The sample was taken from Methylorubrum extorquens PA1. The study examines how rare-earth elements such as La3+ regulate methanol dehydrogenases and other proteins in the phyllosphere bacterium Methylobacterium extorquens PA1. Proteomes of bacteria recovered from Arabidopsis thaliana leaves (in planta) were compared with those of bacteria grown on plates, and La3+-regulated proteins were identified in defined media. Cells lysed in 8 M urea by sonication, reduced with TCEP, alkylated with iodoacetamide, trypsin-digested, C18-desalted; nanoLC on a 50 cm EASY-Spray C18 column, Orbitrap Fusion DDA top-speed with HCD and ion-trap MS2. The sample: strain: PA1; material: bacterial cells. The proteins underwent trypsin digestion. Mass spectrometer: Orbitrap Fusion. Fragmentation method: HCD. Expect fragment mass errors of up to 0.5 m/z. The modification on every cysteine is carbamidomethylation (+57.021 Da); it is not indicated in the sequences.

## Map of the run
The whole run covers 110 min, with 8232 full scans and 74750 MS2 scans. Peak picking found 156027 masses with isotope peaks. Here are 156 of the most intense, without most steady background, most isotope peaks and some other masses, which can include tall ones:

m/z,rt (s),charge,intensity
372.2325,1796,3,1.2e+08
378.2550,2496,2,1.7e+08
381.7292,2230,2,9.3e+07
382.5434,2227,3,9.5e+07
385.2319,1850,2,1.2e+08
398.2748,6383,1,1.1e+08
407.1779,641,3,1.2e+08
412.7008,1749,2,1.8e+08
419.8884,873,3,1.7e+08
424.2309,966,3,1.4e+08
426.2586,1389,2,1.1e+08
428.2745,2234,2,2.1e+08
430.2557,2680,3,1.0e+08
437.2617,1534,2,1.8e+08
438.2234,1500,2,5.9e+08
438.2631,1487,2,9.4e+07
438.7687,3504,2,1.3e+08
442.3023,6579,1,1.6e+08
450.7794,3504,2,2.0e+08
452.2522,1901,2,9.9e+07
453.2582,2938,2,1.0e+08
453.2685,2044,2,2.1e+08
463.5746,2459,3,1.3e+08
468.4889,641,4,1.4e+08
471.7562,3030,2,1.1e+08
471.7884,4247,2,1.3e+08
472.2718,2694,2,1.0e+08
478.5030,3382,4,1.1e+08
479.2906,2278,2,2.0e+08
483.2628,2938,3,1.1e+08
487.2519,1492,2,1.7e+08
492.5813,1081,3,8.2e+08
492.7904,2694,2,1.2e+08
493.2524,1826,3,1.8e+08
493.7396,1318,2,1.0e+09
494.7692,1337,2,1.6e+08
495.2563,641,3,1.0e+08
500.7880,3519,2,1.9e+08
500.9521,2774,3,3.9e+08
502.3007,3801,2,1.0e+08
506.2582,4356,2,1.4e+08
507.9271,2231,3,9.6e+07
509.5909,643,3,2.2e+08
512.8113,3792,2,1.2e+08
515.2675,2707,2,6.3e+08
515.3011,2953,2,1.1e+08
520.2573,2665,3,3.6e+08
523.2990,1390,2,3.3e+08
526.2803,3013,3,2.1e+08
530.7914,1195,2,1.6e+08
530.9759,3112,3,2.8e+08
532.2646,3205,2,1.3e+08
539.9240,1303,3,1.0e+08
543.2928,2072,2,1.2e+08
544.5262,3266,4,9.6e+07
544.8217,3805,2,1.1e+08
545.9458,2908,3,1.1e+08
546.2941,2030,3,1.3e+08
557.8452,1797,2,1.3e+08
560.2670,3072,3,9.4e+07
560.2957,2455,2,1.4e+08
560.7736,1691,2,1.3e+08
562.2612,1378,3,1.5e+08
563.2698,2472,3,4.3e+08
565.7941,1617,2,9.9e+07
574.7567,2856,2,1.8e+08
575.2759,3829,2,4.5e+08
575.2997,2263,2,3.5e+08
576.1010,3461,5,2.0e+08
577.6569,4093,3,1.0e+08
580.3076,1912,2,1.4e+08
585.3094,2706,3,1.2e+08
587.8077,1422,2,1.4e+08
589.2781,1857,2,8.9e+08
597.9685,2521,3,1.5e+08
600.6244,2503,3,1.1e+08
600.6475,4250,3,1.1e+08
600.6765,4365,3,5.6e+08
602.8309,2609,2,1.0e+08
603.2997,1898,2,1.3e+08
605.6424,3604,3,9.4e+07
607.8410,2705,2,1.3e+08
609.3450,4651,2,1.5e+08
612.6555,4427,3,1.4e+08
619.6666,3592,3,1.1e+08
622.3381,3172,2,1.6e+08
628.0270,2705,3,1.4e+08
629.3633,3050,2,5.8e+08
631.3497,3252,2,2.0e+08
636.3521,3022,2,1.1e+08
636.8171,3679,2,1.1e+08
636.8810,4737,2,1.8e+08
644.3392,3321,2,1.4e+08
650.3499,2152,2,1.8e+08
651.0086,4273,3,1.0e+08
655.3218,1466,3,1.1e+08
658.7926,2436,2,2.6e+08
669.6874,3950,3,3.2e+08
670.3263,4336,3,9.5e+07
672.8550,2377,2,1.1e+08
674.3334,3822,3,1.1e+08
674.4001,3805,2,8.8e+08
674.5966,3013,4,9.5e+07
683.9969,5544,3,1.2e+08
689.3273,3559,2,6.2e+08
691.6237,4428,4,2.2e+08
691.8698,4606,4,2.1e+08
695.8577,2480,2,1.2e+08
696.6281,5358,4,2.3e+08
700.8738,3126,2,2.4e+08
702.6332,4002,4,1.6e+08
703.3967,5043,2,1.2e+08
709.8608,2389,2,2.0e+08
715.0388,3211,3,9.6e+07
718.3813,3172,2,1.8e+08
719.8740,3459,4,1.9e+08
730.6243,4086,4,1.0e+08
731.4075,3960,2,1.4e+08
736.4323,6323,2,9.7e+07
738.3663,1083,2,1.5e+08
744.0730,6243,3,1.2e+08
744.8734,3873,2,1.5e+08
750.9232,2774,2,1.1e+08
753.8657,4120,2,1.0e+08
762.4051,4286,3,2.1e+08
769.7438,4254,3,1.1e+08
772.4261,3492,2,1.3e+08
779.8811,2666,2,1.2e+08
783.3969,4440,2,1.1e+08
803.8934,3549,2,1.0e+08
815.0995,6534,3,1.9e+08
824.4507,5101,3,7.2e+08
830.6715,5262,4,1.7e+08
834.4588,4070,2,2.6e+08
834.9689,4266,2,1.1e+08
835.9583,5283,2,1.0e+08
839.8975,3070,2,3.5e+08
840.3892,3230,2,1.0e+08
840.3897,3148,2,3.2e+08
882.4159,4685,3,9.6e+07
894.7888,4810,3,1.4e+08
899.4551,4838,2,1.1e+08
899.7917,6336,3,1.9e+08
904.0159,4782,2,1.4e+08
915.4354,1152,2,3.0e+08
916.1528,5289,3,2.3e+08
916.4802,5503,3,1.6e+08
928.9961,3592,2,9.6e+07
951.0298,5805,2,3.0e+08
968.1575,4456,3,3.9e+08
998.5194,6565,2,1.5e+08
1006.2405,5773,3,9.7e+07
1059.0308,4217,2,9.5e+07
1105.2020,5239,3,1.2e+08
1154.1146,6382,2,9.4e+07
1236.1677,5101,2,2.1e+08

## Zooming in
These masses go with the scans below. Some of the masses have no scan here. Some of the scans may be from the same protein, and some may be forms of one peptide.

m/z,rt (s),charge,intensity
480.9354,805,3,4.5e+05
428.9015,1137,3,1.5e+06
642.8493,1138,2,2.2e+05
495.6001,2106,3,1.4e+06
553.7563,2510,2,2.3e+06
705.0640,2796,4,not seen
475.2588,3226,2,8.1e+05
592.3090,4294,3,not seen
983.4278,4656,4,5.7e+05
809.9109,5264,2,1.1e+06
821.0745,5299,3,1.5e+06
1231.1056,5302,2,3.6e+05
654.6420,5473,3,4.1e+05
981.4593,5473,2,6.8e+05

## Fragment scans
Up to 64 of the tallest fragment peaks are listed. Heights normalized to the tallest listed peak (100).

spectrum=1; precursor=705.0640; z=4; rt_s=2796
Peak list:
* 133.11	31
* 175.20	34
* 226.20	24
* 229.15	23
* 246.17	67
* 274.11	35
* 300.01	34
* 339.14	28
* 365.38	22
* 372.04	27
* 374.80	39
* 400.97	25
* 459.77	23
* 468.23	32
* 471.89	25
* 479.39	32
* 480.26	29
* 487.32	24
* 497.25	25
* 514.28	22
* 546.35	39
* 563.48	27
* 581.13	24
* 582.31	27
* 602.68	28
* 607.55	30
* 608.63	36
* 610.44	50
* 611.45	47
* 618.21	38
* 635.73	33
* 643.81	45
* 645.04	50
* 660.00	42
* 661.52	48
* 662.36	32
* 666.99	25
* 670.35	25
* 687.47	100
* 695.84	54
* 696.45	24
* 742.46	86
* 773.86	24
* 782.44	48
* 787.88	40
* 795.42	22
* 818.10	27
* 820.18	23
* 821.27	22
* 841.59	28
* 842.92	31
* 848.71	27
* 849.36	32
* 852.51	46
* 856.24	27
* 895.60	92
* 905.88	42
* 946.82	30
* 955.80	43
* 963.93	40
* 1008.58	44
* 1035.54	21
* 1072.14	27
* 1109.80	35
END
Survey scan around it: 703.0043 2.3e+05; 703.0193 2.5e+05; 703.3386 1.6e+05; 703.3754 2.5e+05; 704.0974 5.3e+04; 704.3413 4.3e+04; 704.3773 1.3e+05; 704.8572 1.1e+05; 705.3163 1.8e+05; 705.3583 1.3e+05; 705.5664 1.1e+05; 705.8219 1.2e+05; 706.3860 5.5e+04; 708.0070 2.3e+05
Ions assigned:
* 175.20 = y1
* 742.46 = y6
* 372.04 = y6^2
* 841.59 = y7
* 820.18 = y13^2
* 905.88 = y15^2
* 955.80 = y16^2
* 1035.54 = y17^2
* 274.11 = b2
* 670.35 = b11^2
* 856.24 = b14^2
* 666.99 = y11-18^2
* 133.11 = a1
* 246.17 = a2
Assignment: CIECNACVTACKNEHEVPWGINR
Confidence: 99%

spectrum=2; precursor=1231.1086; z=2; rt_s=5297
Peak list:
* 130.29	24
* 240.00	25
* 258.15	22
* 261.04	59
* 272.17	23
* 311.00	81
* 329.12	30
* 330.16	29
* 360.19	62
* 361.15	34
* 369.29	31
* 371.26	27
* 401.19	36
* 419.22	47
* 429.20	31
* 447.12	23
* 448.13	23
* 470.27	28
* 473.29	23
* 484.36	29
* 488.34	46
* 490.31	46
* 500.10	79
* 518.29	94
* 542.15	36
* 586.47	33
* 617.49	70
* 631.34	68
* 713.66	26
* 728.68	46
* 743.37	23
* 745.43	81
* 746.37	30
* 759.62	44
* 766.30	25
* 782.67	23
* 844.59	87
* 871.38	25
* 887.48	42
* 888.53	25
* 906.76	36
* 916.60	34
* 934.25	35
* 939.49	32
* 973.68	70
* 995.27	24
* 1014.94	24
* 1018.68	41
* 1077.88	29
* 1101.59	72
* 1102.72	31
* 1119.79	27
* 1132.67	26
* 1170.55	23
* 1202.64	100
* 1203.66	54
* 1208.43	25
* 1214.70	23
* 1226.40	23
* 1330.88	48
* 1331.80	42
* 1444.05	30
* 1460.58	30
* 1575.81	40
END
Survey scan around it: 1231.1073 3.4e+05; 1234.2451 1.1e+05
Ions assigned:
* 360.19 = y3
* 488.34 = y4
* 617.49 = y5
* 745.43 = y6
* 844.59 = y7
* 973.68 = y8
* 1101.59 = y10
* 1202.64 = y11
* 1330.88 = y12
* 419.22 = b4
* 518.29 = b5
* 631.34 = b6
* 887.48 = b8
* 470.27 = y4-18
* 713.66 = y13-18^2
* 272.17 = b3-18
* 401.19 = b4-18
* 490.31 = a5
* 746.37 = y6+i
* 888.53 = b8+i
* 1102.72 = y10+i
* 1203.66 = y11+i
* 1331.80 = y12+i
Assignment: ASMEVIQQMLQTGAEVQEQNVK
Confidence: 99%

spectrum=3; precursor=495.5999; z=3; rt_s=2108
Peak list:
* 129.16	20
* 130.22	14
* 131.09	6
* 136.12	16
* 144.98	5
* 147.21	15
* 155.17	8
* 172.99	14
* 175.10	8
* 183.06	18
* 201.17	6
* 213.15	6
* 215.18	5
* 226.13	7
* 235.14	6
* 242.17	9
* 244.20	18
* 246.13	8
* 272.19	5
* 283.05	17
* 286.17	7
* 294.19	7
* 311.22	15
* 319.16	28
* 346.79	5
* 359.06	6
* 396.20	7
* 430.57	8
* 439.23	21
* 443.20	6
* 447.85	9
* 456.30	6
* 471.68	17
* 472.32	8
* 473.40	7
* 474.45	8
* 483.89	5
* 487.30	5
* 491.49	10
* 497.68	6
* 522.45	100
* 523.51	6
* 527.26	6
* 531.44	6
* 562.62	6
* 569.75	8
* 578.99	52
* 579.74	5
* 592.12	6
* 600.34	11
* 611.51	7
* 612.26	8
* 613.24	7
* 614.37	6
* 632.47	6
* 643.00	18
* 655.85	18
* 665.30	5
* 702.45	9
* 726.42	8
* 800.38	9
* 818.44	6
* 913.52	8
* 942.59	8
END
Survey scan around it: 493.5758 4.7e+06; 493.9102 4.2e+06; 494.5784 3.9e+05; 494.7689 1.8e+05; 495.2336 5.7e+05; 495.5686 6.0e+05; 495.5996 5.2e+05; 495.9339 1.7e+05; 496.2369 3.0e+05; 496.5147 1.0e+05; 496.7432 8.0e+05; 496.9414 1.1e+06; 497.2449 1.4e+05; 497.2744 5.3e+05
Ions assigned:
* 147.21 = y1
* 244.20 = y2
* 942.59 = y9
* 471.68 = y9^2
* 522.45 = y10^2
* 578.99 = y11^2
* 643.00 = y13^2
* 201.17 = b2
* 600.34 = b7
* 129.16 = y1-18
* 183.06 = b2-18
* 311.22 = b4-18
* 172.99 = a2
Assignment: EAGAITGGPRPFSPK
Confidence: 99%

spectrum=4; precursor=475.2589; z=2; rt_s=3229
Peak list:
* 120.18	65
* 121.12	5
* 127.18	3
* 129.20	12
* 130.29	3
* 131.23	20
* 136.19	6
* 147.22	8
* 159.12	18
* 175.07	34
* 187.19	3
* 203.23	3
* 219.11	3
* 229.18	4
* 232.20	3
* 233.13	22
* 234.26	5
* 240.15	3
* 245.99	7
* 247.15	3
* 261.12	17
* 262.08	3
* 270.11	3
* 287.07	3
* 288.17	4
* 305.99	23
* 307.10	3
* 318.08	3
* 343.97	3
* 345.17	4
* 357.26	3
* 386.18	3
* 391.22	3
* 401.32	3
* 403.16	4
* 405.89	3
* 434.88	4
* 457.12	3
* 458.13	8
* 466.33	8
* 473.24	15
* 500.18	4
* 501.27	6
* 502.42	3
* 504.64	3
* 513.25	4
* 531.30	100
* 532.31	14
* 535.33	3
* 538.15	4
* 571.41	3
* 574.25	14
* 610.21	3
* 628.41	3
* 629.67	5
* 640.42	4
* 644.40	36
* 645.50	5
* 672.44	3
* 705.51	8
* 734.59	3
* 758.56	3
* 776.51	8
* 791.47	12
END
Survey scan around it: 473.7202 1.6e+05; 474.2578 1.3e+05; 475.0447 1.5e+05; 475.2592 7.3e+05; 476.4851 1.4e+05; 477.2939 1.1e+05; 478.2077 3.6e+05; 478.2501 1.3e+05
Ions assigned:
* 175.07 = y1
* 403.16 = y3
* 531.30 = y5
* 644.40 = y6
* 791.47 = y7
* 159.12 = b2
* 305.99 = b3
* 386.18 = y3-17
* 513.25 = y5-18
* 288.17 = b3-18
* 401.32 = b4-18
* 458.13 = b5-18
* 131.23 = a2
* 391.22 = a4
* 120.18 = immonium F
* 532.31 = y5+i
* 645.50 = y6+i
Assignment: SAFLGALDR
Confidence: 85%

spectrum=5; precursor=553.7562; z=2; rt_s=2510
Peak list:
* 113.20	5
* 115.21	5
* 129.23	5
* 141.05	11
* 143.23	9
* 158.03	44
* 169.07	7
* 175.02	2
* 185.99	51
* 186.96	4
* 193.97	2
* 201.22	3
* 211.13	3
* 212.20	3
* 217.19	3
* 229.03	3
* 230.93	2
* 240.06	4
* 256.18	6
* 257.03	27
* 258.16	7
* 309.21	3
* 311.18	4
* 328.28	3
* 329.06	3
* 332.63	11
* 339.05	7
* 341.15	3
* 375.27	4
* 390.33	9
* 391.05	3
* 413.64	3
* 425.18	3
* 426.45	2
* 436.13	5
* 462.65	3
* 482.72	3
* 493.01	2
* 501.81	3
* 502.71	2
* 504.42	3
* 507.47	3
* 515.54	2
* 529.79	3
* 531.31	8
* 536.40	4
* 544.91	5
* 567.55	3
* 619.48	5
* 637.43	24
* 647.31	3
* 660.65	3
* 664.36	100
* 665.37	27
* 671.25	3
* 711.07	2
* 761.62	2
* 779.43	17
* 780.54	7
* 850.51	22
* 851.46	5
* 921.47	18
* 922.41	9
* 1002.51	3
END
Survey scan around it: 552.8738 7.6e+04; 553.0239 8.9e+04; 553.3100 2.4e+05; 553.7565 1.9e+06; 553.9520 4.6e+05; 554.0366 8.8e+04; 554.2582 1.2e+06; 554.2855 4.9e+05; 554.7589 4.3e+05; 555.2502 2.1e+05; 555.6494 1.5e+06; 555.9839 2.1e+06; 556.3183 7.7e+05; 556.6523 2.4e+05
Ions assigned:
* 175.02 = y1
* 436.13 = y4
* 664.36 = y6
* 332.63 = y6^2
* 779.43 = y7
* 390.33 = y7^2
* 850.51 = y8
* 921.47 = y9
* 185.99 = b2
* 257.03 = b3
* 328.28 = b4
* 671.25 = b7
* 647.31 = y6-17
* 169.07 = b2-17
* 240.06 = b3-17
* 311.18 = b4-17
* 425.18 = b5-18
* 158.03 = a2
* 229.03 = a3
* 665.37 = y6+i
* 780.54 = y7+i
* 851.46 = y8+i
* 922.41 = y9+i
Assignment: NAAADPMGFGR
Confidence: 99%

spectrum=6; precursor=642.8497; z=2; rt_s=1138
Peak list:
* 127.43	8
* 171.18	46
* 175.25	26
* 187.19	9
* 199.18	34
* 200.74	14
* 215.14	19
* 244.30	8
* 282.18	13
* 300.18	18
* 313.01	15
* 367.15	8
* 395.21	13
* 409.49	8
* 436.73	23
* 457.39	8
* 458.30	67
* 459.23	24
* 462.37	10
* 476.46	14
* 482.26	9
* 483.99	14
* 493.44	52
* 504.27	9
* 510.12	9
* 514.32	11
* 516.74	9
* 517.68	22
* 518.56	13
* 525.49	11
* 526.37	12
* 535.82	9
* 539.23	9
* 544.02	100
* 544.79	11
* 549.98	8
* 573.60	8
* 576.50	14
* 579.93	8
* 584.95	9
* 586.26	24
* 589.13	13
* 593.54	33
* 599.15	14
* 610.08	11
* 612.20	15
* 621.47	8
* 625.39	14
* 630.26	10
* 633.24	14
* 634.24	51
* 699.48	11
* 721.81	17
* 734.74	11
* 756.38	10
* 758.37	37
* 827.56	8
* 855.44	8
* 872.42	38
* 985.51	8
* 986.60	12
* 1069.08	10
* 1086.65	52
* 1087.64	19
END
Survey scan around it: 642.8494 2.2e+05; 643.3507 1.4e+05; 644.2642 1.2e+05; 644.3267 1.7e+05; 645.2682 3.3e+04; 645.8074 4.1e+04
Ions assigned:
* 175.25 = y1
* 458.30 = y4
* 586.26 = y5
* 758.37 = y7
* 872.42 = y8
* 436.73 = y8^2
* 985.51 = y9
* 493.44 = y9^2
* 1086.65 = y10
* 544.02 = y10^2
* 593.54 = y11^2
* 199.18 = b2
* 300.18 = b3
* 699.48 = b7
* 827.56 = b8
* 855.44 = y8-17
* 282.18 = b3-18
* 395.21 = b4-18
* 171.18 = a2
* 625.39 = y6-18 or b6-17
* 634.24 = precursor-18^2
* 459.23 = y4+i
* 1087.64 = y10+i
Assignment: VVTLNDGKPGER
Confidence: 99%

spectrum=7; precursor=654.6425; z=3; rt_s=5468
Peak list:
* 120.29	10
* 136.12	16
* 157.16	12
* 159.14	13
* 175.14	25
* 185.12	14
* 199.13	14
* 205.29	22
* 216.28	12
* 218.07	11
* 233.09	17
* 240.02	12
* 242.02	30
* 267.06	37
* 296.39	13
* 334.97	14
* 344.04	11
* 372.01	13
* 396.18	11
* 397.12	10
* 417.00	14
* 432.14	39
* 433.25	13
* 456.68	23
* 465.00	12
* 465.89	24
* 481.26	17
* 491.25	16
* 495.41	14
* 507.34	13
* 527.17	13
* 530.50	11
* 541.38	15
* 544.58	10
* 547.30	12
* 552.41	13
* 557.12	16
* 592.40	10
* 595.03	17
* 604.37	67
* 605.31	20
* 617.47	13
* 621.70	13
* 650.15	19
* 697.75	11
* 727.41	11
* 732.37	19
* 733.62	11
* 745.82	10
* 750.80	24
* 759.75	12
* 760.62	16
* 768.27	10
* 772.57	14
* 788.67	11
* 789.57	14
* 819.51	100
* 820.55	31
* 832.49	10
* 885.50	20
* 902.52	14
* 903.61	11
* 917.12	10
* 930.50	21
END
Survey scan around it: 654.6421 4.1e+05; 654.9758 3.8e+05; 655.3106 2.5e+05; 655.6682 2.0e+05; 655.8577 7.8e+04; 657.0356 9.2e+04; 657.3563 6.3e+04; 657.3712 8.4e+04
Ions assigned:
* 175.14 = y1
* 432.14 = y4
* 547.30 = y5
* 604.37 = y6
* 732.37 = y7
* 819.51 = y8
* 396.18 = b3
* 527.17 = b4
* 157.16 = y1-18
* 267.06 = a2
* 136.12 = immonium Y
* 433.25 = y4+i
* 605.31 = y6+i
* 820.55 = y8+i
Assignment: MYTMFDILQSQGDASVR
Confidence: 99%

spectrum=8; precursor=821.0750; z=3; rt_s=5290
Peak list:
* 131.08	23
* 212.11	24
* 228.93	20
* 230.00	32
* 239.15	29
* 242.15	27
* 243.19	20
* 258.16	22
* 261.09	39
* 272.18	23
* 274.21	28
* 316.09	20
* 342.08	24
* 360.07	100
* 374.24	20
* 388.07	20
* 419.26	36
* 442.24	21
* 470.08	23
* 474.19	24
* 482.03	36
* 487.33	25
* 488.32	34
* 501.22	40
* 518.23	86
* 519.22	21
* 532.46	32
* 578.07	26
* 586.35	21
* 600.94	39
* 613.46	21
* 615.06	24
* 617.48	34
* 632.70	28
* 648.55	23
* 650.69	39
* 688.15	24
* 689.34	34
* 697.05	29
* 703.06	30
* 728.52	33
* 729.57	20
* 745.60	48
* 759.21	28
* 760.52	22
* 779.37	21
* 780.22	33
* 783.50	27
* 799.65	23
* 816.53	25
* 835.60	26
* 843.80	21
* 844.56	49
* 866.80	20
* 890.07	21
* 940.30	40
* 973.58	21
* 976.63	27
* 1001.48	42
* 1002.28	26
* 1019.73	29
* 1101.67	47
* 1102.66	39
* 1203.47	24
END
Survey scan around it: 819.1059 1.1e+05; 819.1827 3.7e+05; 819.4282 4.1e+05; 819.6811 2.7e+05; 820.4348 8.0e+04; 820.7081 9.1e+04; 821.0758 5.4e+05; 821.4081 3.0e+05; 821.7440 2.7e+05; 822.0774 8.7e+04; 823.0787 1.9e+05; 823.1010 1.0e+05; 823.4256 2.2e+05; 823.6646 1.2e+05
Same neutral mass as scan 2, at another charge and at about the same time. Shared peaks include scan 2's b5, y3, y4, y5, y6, y7, y8 and y10.
Ions assigned:
* 360.07 = y3
* 488.32 = y4
* 617.48 = y5
* 745.60 = y6
* 844.56 = y7
* 973.58 = y8
* 487.33 = y8^2
* 1101.67 = y10
* 419.26 = b4
* 518.23 = b5
* 272.18 = b3-18
* 613.46 = b6-18
* 131.08 = a2
* 519.22 = b5+i
* 1102.66 = y10+i
Assignment: ASMEVIQQMLQTGAEVQEQNVK
Confidence: 90%

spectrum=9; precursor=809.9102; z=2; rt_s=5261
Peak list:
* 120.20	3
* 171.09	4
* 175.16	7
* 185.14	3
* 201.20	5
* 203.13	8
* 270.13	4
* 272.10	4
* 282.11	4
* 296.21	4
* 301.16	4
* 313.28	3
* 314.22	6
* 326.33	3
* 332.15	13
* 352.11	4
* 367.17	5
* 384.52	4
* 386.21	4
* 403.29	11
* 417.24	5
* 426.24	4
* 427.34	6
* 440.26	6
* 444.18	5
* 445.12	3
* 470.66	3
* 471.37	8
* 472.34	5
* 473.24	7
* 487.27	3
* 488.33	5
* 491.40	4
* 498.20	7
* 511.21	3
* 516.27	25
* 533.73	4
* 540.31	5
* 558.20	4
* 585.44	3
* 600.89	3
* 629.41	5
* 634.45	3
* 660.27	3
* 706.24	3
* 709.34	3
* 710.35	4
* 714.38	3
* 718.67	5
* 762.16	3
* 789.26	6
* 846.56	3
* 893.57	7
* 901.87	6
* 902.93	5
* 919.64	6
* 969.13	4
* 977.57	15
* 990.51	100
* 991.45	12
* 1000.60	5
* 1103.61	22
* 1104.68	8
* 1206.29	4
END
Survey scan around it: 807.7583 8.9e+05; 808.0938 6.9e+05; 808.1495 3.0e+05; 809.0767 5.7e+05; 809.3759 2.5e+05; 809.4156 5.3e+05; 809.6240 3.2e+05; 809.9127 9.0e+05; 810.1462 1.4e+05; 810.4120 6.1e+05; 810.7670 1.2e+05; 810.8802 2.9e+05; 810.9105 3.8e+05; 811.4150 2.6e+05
Ions assigned:
* 491.40 = y4
* 709.34 = y6
* 990.51 = y9
* 1103.61 = y10
* 203.13 = b2
* 332.15 = b3
* 403.29 = b4
* 516.27 = b5
* 629.41 = b6
* 417.24 = y3-17
* 473.24 = y4-18
* 185.14 = b2-18
* 314.22 = b3-18
* 498.20 = b5-18
* 488.33 = a5
* 991.45 = y9+i
* 1104.68 = y10+i
Assignment: AMEALLPALSMGMQR
Confidence: 99%

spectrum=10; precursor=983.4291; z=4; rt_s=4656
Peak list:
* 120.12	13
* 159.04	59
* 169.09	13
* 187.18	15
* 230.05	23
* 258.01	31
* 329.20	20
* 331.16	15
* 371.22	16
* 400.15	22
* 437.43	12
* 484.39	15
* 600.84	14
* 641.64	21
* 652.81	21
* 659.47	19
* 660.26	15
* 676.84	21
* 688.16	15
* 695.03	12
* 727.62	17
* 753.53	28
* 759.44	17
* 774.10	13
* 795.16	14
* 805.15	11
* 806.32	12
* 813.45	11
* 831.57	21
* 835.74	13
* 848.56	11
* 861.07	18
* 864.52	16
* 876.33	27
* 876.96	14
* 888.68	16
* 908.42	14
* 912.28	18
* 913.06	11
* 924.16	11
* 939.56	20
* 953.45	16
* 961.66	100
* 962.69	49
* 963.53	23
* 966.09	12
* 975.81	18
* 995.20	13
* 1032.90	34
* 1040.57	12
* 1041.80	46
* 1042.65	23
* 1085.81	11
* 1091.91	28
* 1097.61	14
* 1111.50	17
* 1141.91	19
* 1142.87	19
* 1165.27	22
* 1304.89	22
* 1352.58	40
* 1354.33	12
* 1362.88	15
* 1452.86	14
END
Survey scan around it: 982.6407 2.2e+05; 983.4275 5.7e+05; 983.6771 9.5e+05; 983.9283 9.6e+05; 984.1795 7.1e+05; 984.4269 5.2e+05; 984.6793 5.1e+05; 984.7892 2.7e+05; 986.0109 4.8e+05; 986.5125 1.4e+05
Ions assigned:
* 371.22 = y3
* 484.39 = y4
* 753.53 = y7
* 939.56 = y9
* 1040.57 = y10
* 1141.91 = y11
* 1304.89 = y12
* 961.66 = y17^2
* 641.64 = y17^3
* 1041.80 = y18^2
* 695.03 = y18^3
* 861.07 = y23^3
* 187.18 = b2
* 805.15 = b14^2
* 169.09 = b2-18
* 159.04 = a2
* 120.12 = immonium F
Assignment: SVSMACMHCTDAPCAAVCPVNCFYTTADAVVLHSK
Confidence: 90%

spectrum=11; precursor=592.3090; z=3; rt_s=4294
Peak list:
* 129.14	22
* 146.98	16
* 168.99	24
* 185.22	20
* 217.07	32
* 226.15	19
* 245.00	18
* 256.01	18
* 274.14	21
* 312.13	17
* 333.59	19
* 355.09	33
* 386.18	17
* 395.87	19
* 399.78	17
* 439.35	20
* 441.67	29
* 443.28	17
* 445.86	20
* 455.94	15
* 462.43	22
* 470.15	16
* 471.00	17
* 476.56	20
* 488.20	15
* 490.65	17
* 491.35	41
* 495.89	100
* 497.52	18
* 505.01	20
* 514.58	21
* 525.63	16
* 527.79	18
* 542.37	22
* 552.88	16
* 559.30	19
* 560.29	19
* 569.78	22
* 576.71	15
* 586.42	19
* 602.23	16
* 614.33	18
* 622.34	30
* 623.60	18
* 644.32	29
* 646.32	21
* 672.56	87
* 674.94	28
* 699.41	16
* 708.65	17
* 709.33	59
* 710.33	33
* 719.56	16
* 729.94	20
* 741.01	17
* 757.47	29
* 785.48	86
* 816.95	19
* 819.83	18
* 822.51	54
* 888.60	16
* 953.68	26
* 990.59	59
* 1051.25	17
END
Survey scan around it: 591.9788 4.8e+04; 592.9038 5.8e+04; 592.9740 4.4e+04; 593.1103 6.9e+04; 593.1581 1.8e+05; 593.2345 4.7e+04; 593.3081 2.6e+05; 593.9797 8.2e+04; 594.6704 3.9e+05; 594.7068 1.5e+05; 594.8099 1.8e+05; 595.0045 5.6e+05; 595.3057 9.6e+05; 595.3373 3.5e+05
Relative to scan 9, this peptide measures about 156.10 Da heavier. Recurring here: scan 9's y4, y6 and y9. Shifted by that mass: that scan's b4 to 559.30 (b5 here), b5 to 672.56 (b6 here), b6 to 785.48 (b7 here).
Ions assigned:
* 491.35 = y4
* 622.34 = y5
* 709.33 = y6
* 822.51 = y7
* 990.59 = y9
* 495.89 = y9^2
* 245.00 = b4^2
* 559.30 = b5
* 672.56 = b6
* 785.48 = b7
* 953.68 = b9
* 542.37 = b5-17
* 129.14 = a1
* 586.42 = precursor-18^3
* 710.33 = y6+i
Assignment: RAMEALLPALSMGMQR
Confidence: 99%

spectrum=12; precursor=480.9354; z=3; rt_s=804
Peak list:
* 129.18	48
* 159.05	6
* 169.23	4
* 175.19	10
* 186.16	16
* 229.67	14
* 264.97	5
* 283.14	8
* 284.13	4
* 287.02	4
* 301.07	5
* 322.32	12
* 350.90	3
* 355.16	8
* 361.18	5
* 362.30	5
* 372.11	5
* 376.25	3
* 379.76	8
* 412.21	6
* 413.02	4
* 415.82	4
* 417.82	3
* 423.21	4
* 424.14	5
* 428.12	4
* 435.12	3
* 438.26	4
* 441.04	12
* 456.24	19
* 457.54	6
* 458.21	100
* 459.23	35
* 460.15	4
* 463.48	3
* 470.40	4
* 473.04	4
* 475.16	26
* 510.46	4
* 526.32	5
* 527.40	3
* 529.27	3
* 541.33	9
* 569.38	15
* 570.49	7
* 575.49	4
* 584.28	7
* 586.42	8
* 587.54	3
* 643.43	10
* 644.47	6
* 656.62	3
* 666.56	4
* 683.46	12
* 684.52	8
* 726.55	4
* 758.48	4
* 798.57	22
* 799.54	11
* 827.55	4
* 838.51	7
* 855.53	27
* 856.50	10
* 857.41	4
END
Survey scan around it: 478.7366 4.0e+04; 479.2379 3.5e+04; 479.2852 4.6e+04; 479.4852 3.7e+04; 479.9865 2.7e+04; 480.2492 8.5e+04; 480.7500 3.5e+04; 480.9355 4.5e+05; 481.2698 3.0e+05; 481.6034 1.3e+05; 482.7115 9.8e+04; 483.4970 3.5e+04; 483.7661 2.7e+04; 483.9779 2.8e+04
Relative to scan 6, the neutral mass is about 156.10 Da heavier. The peaks in common include that scan's y1, y4, y5 and y7. Shifted by that mass: that scan's b3 to 456.24 (b4 here), b7 to 855.53 (b8 here).
Ions assigned:
* 175.19 = y1
* 361.18 = y3
* 458.21 = y4
* 229.67 = y4^2
* 586.42 = y5
* 643.43 = y6
* 322.32 = y6^2
* 758.48 = y7
* 379.76 = y7^2
* 456.24 = b4
* 683.46 = b6
* 798.57 = b7
* 855.53 = b8
* 838.51 = b8-17
* 129.18 = a1
* 569.38 = b5 or b11^2
* 475.16 = precursor-18^3
* 459.23 = y4+i
* 587.54 = y5+i
* 799.54 = b7+i
* 856.50 = b8+i
Assignment: RVVTLNDGKPGER
Confidence: 99%

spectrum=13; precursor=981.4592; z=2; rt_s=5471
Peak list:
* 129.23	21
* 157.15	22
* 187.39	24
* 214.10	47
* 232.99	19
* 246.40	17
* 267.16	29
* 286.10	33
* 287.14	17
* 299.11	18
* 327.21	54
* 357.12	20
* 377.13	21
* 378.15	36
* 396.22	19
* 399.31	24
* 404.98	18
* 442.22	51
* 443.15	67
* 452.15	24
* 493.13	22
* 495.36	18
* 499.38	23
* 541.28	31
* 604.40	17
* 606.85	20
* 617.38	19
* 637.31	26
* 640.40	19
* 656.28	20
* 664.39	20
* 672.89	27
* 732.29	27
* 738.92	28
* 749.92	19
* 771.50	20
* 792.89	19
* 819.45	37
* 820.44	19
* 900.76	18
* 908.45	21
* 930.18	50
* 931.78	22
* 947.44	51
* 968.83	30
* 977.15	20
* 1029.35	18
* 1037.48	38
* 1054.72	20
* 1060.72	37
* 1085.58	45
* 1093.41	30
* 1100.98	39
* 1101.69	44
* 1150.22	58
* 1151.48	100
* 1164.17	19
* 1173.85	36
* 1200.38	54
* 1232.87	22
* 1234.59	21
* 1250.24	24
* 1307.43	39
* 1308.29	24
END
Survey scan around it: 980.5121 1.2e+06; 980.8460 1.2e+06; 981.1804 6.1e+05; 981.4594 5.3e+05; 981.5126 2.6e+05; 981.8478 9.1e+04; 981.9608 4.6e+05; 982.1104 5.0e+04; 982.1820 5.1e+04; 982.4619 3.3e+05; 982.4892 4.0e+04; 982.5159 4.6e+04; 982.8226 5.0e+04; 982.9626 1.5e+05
The same neutral mass as scan 7, at another charge and at about the same time. Recurring here: scan 7's b3, y6, y7 and y8.
Ions assigned:
* 604.40 = y6
* 732.29 = y7
* 819.45 = y8
* 947.44 = y9
* 1060.72 = y10
* 1173.85 = y11
* 396.22 = b3
* 157.15 = y1-18
* 378.15 = b3-18
* 656.28 = b5-18
* 771.50 = b6-18
* 267.16 = a2
* 499.38 = a4
* 820.44 = y8+i
Assignment: MYTMFDILQSQGDASVR
Confidence: 90%

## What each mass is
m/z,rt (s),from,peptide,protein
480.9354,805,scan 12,RVVTLNDGKPGER,fdh3B
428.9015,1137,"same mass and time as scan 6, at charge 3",VVTLNDGKPGER,fdh3B
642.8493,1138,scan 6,VVTLNDGKPGER,fdh3B
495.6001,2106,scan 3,EAGAITGGPRPFSPK,UPF0178 protein BK022_21640 (A0A1S1P3D0)
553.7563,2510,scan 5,NAAADPMGFGR,DUF937 domain-containing protein (A0AAX3W9V4)
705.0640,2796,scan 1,CIECNACVTACKNEHEVPWGINR,fdh3B
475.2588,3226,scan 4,SAFLGALDR,UPF0178 protein BK022_21640 (A0A1S1P3D0)
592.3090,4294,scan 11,RAMEALLPALSMGMQR,DUF937 domain-containing protein (A0AAX3W9V4)
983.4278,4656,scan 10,SVSMACMHCTDAPCAAVCPVNCFYTTADAVVLHSK,fdh3B
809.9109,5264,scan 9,AMEALLPALSMGMQR,DUF937 domain-containing protein (A0AAX3W9V4)
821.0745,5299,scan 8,ASMEVIQQMLQTGAEVQEQNVK,DUF937 domain-containing protein (A0AAX3W9V4)
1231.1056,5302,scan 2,ASMEVIQQMLQTGAEVQEQNVK,DUF937 domain-containing protein (A0AAX3W9V4)
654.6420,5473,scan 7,MYTMFDILQSQGDASVR,DUF937 domain-containing protein (A0AAX3W9V4)
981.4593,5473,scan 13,MYTMFDILQSQGDASVR,DUF937 domain-containing protein (A0AAX3W9V4)

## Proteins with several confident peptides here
- Scans 1, 6, 10 and 12: 4 peptides of Formate dehydrogenase (fdh3B, Q84FZ7, Methylorubrum extorquens). These scans cover residues 13-35 and 37-84 of its 198 residues.
- Scans 2, 5, 7, 8, 9, 11 and 13: 5 peptides of DUF937 domain-containing protein (KEC54_14620, A0AAX3W9V4, Methylorubrum extorquens). These scans cover residues 1-17, 32-58 and 192-213 of its 256 residues.
- Scans 3 and 4: 2 peptides of UPF0178 protein BK022_21640 (BK022_21640, A0A1S1P3D0, Methylorubrum extorquens). These scans cover residues 124-138 and 141-149 of its 160 residues.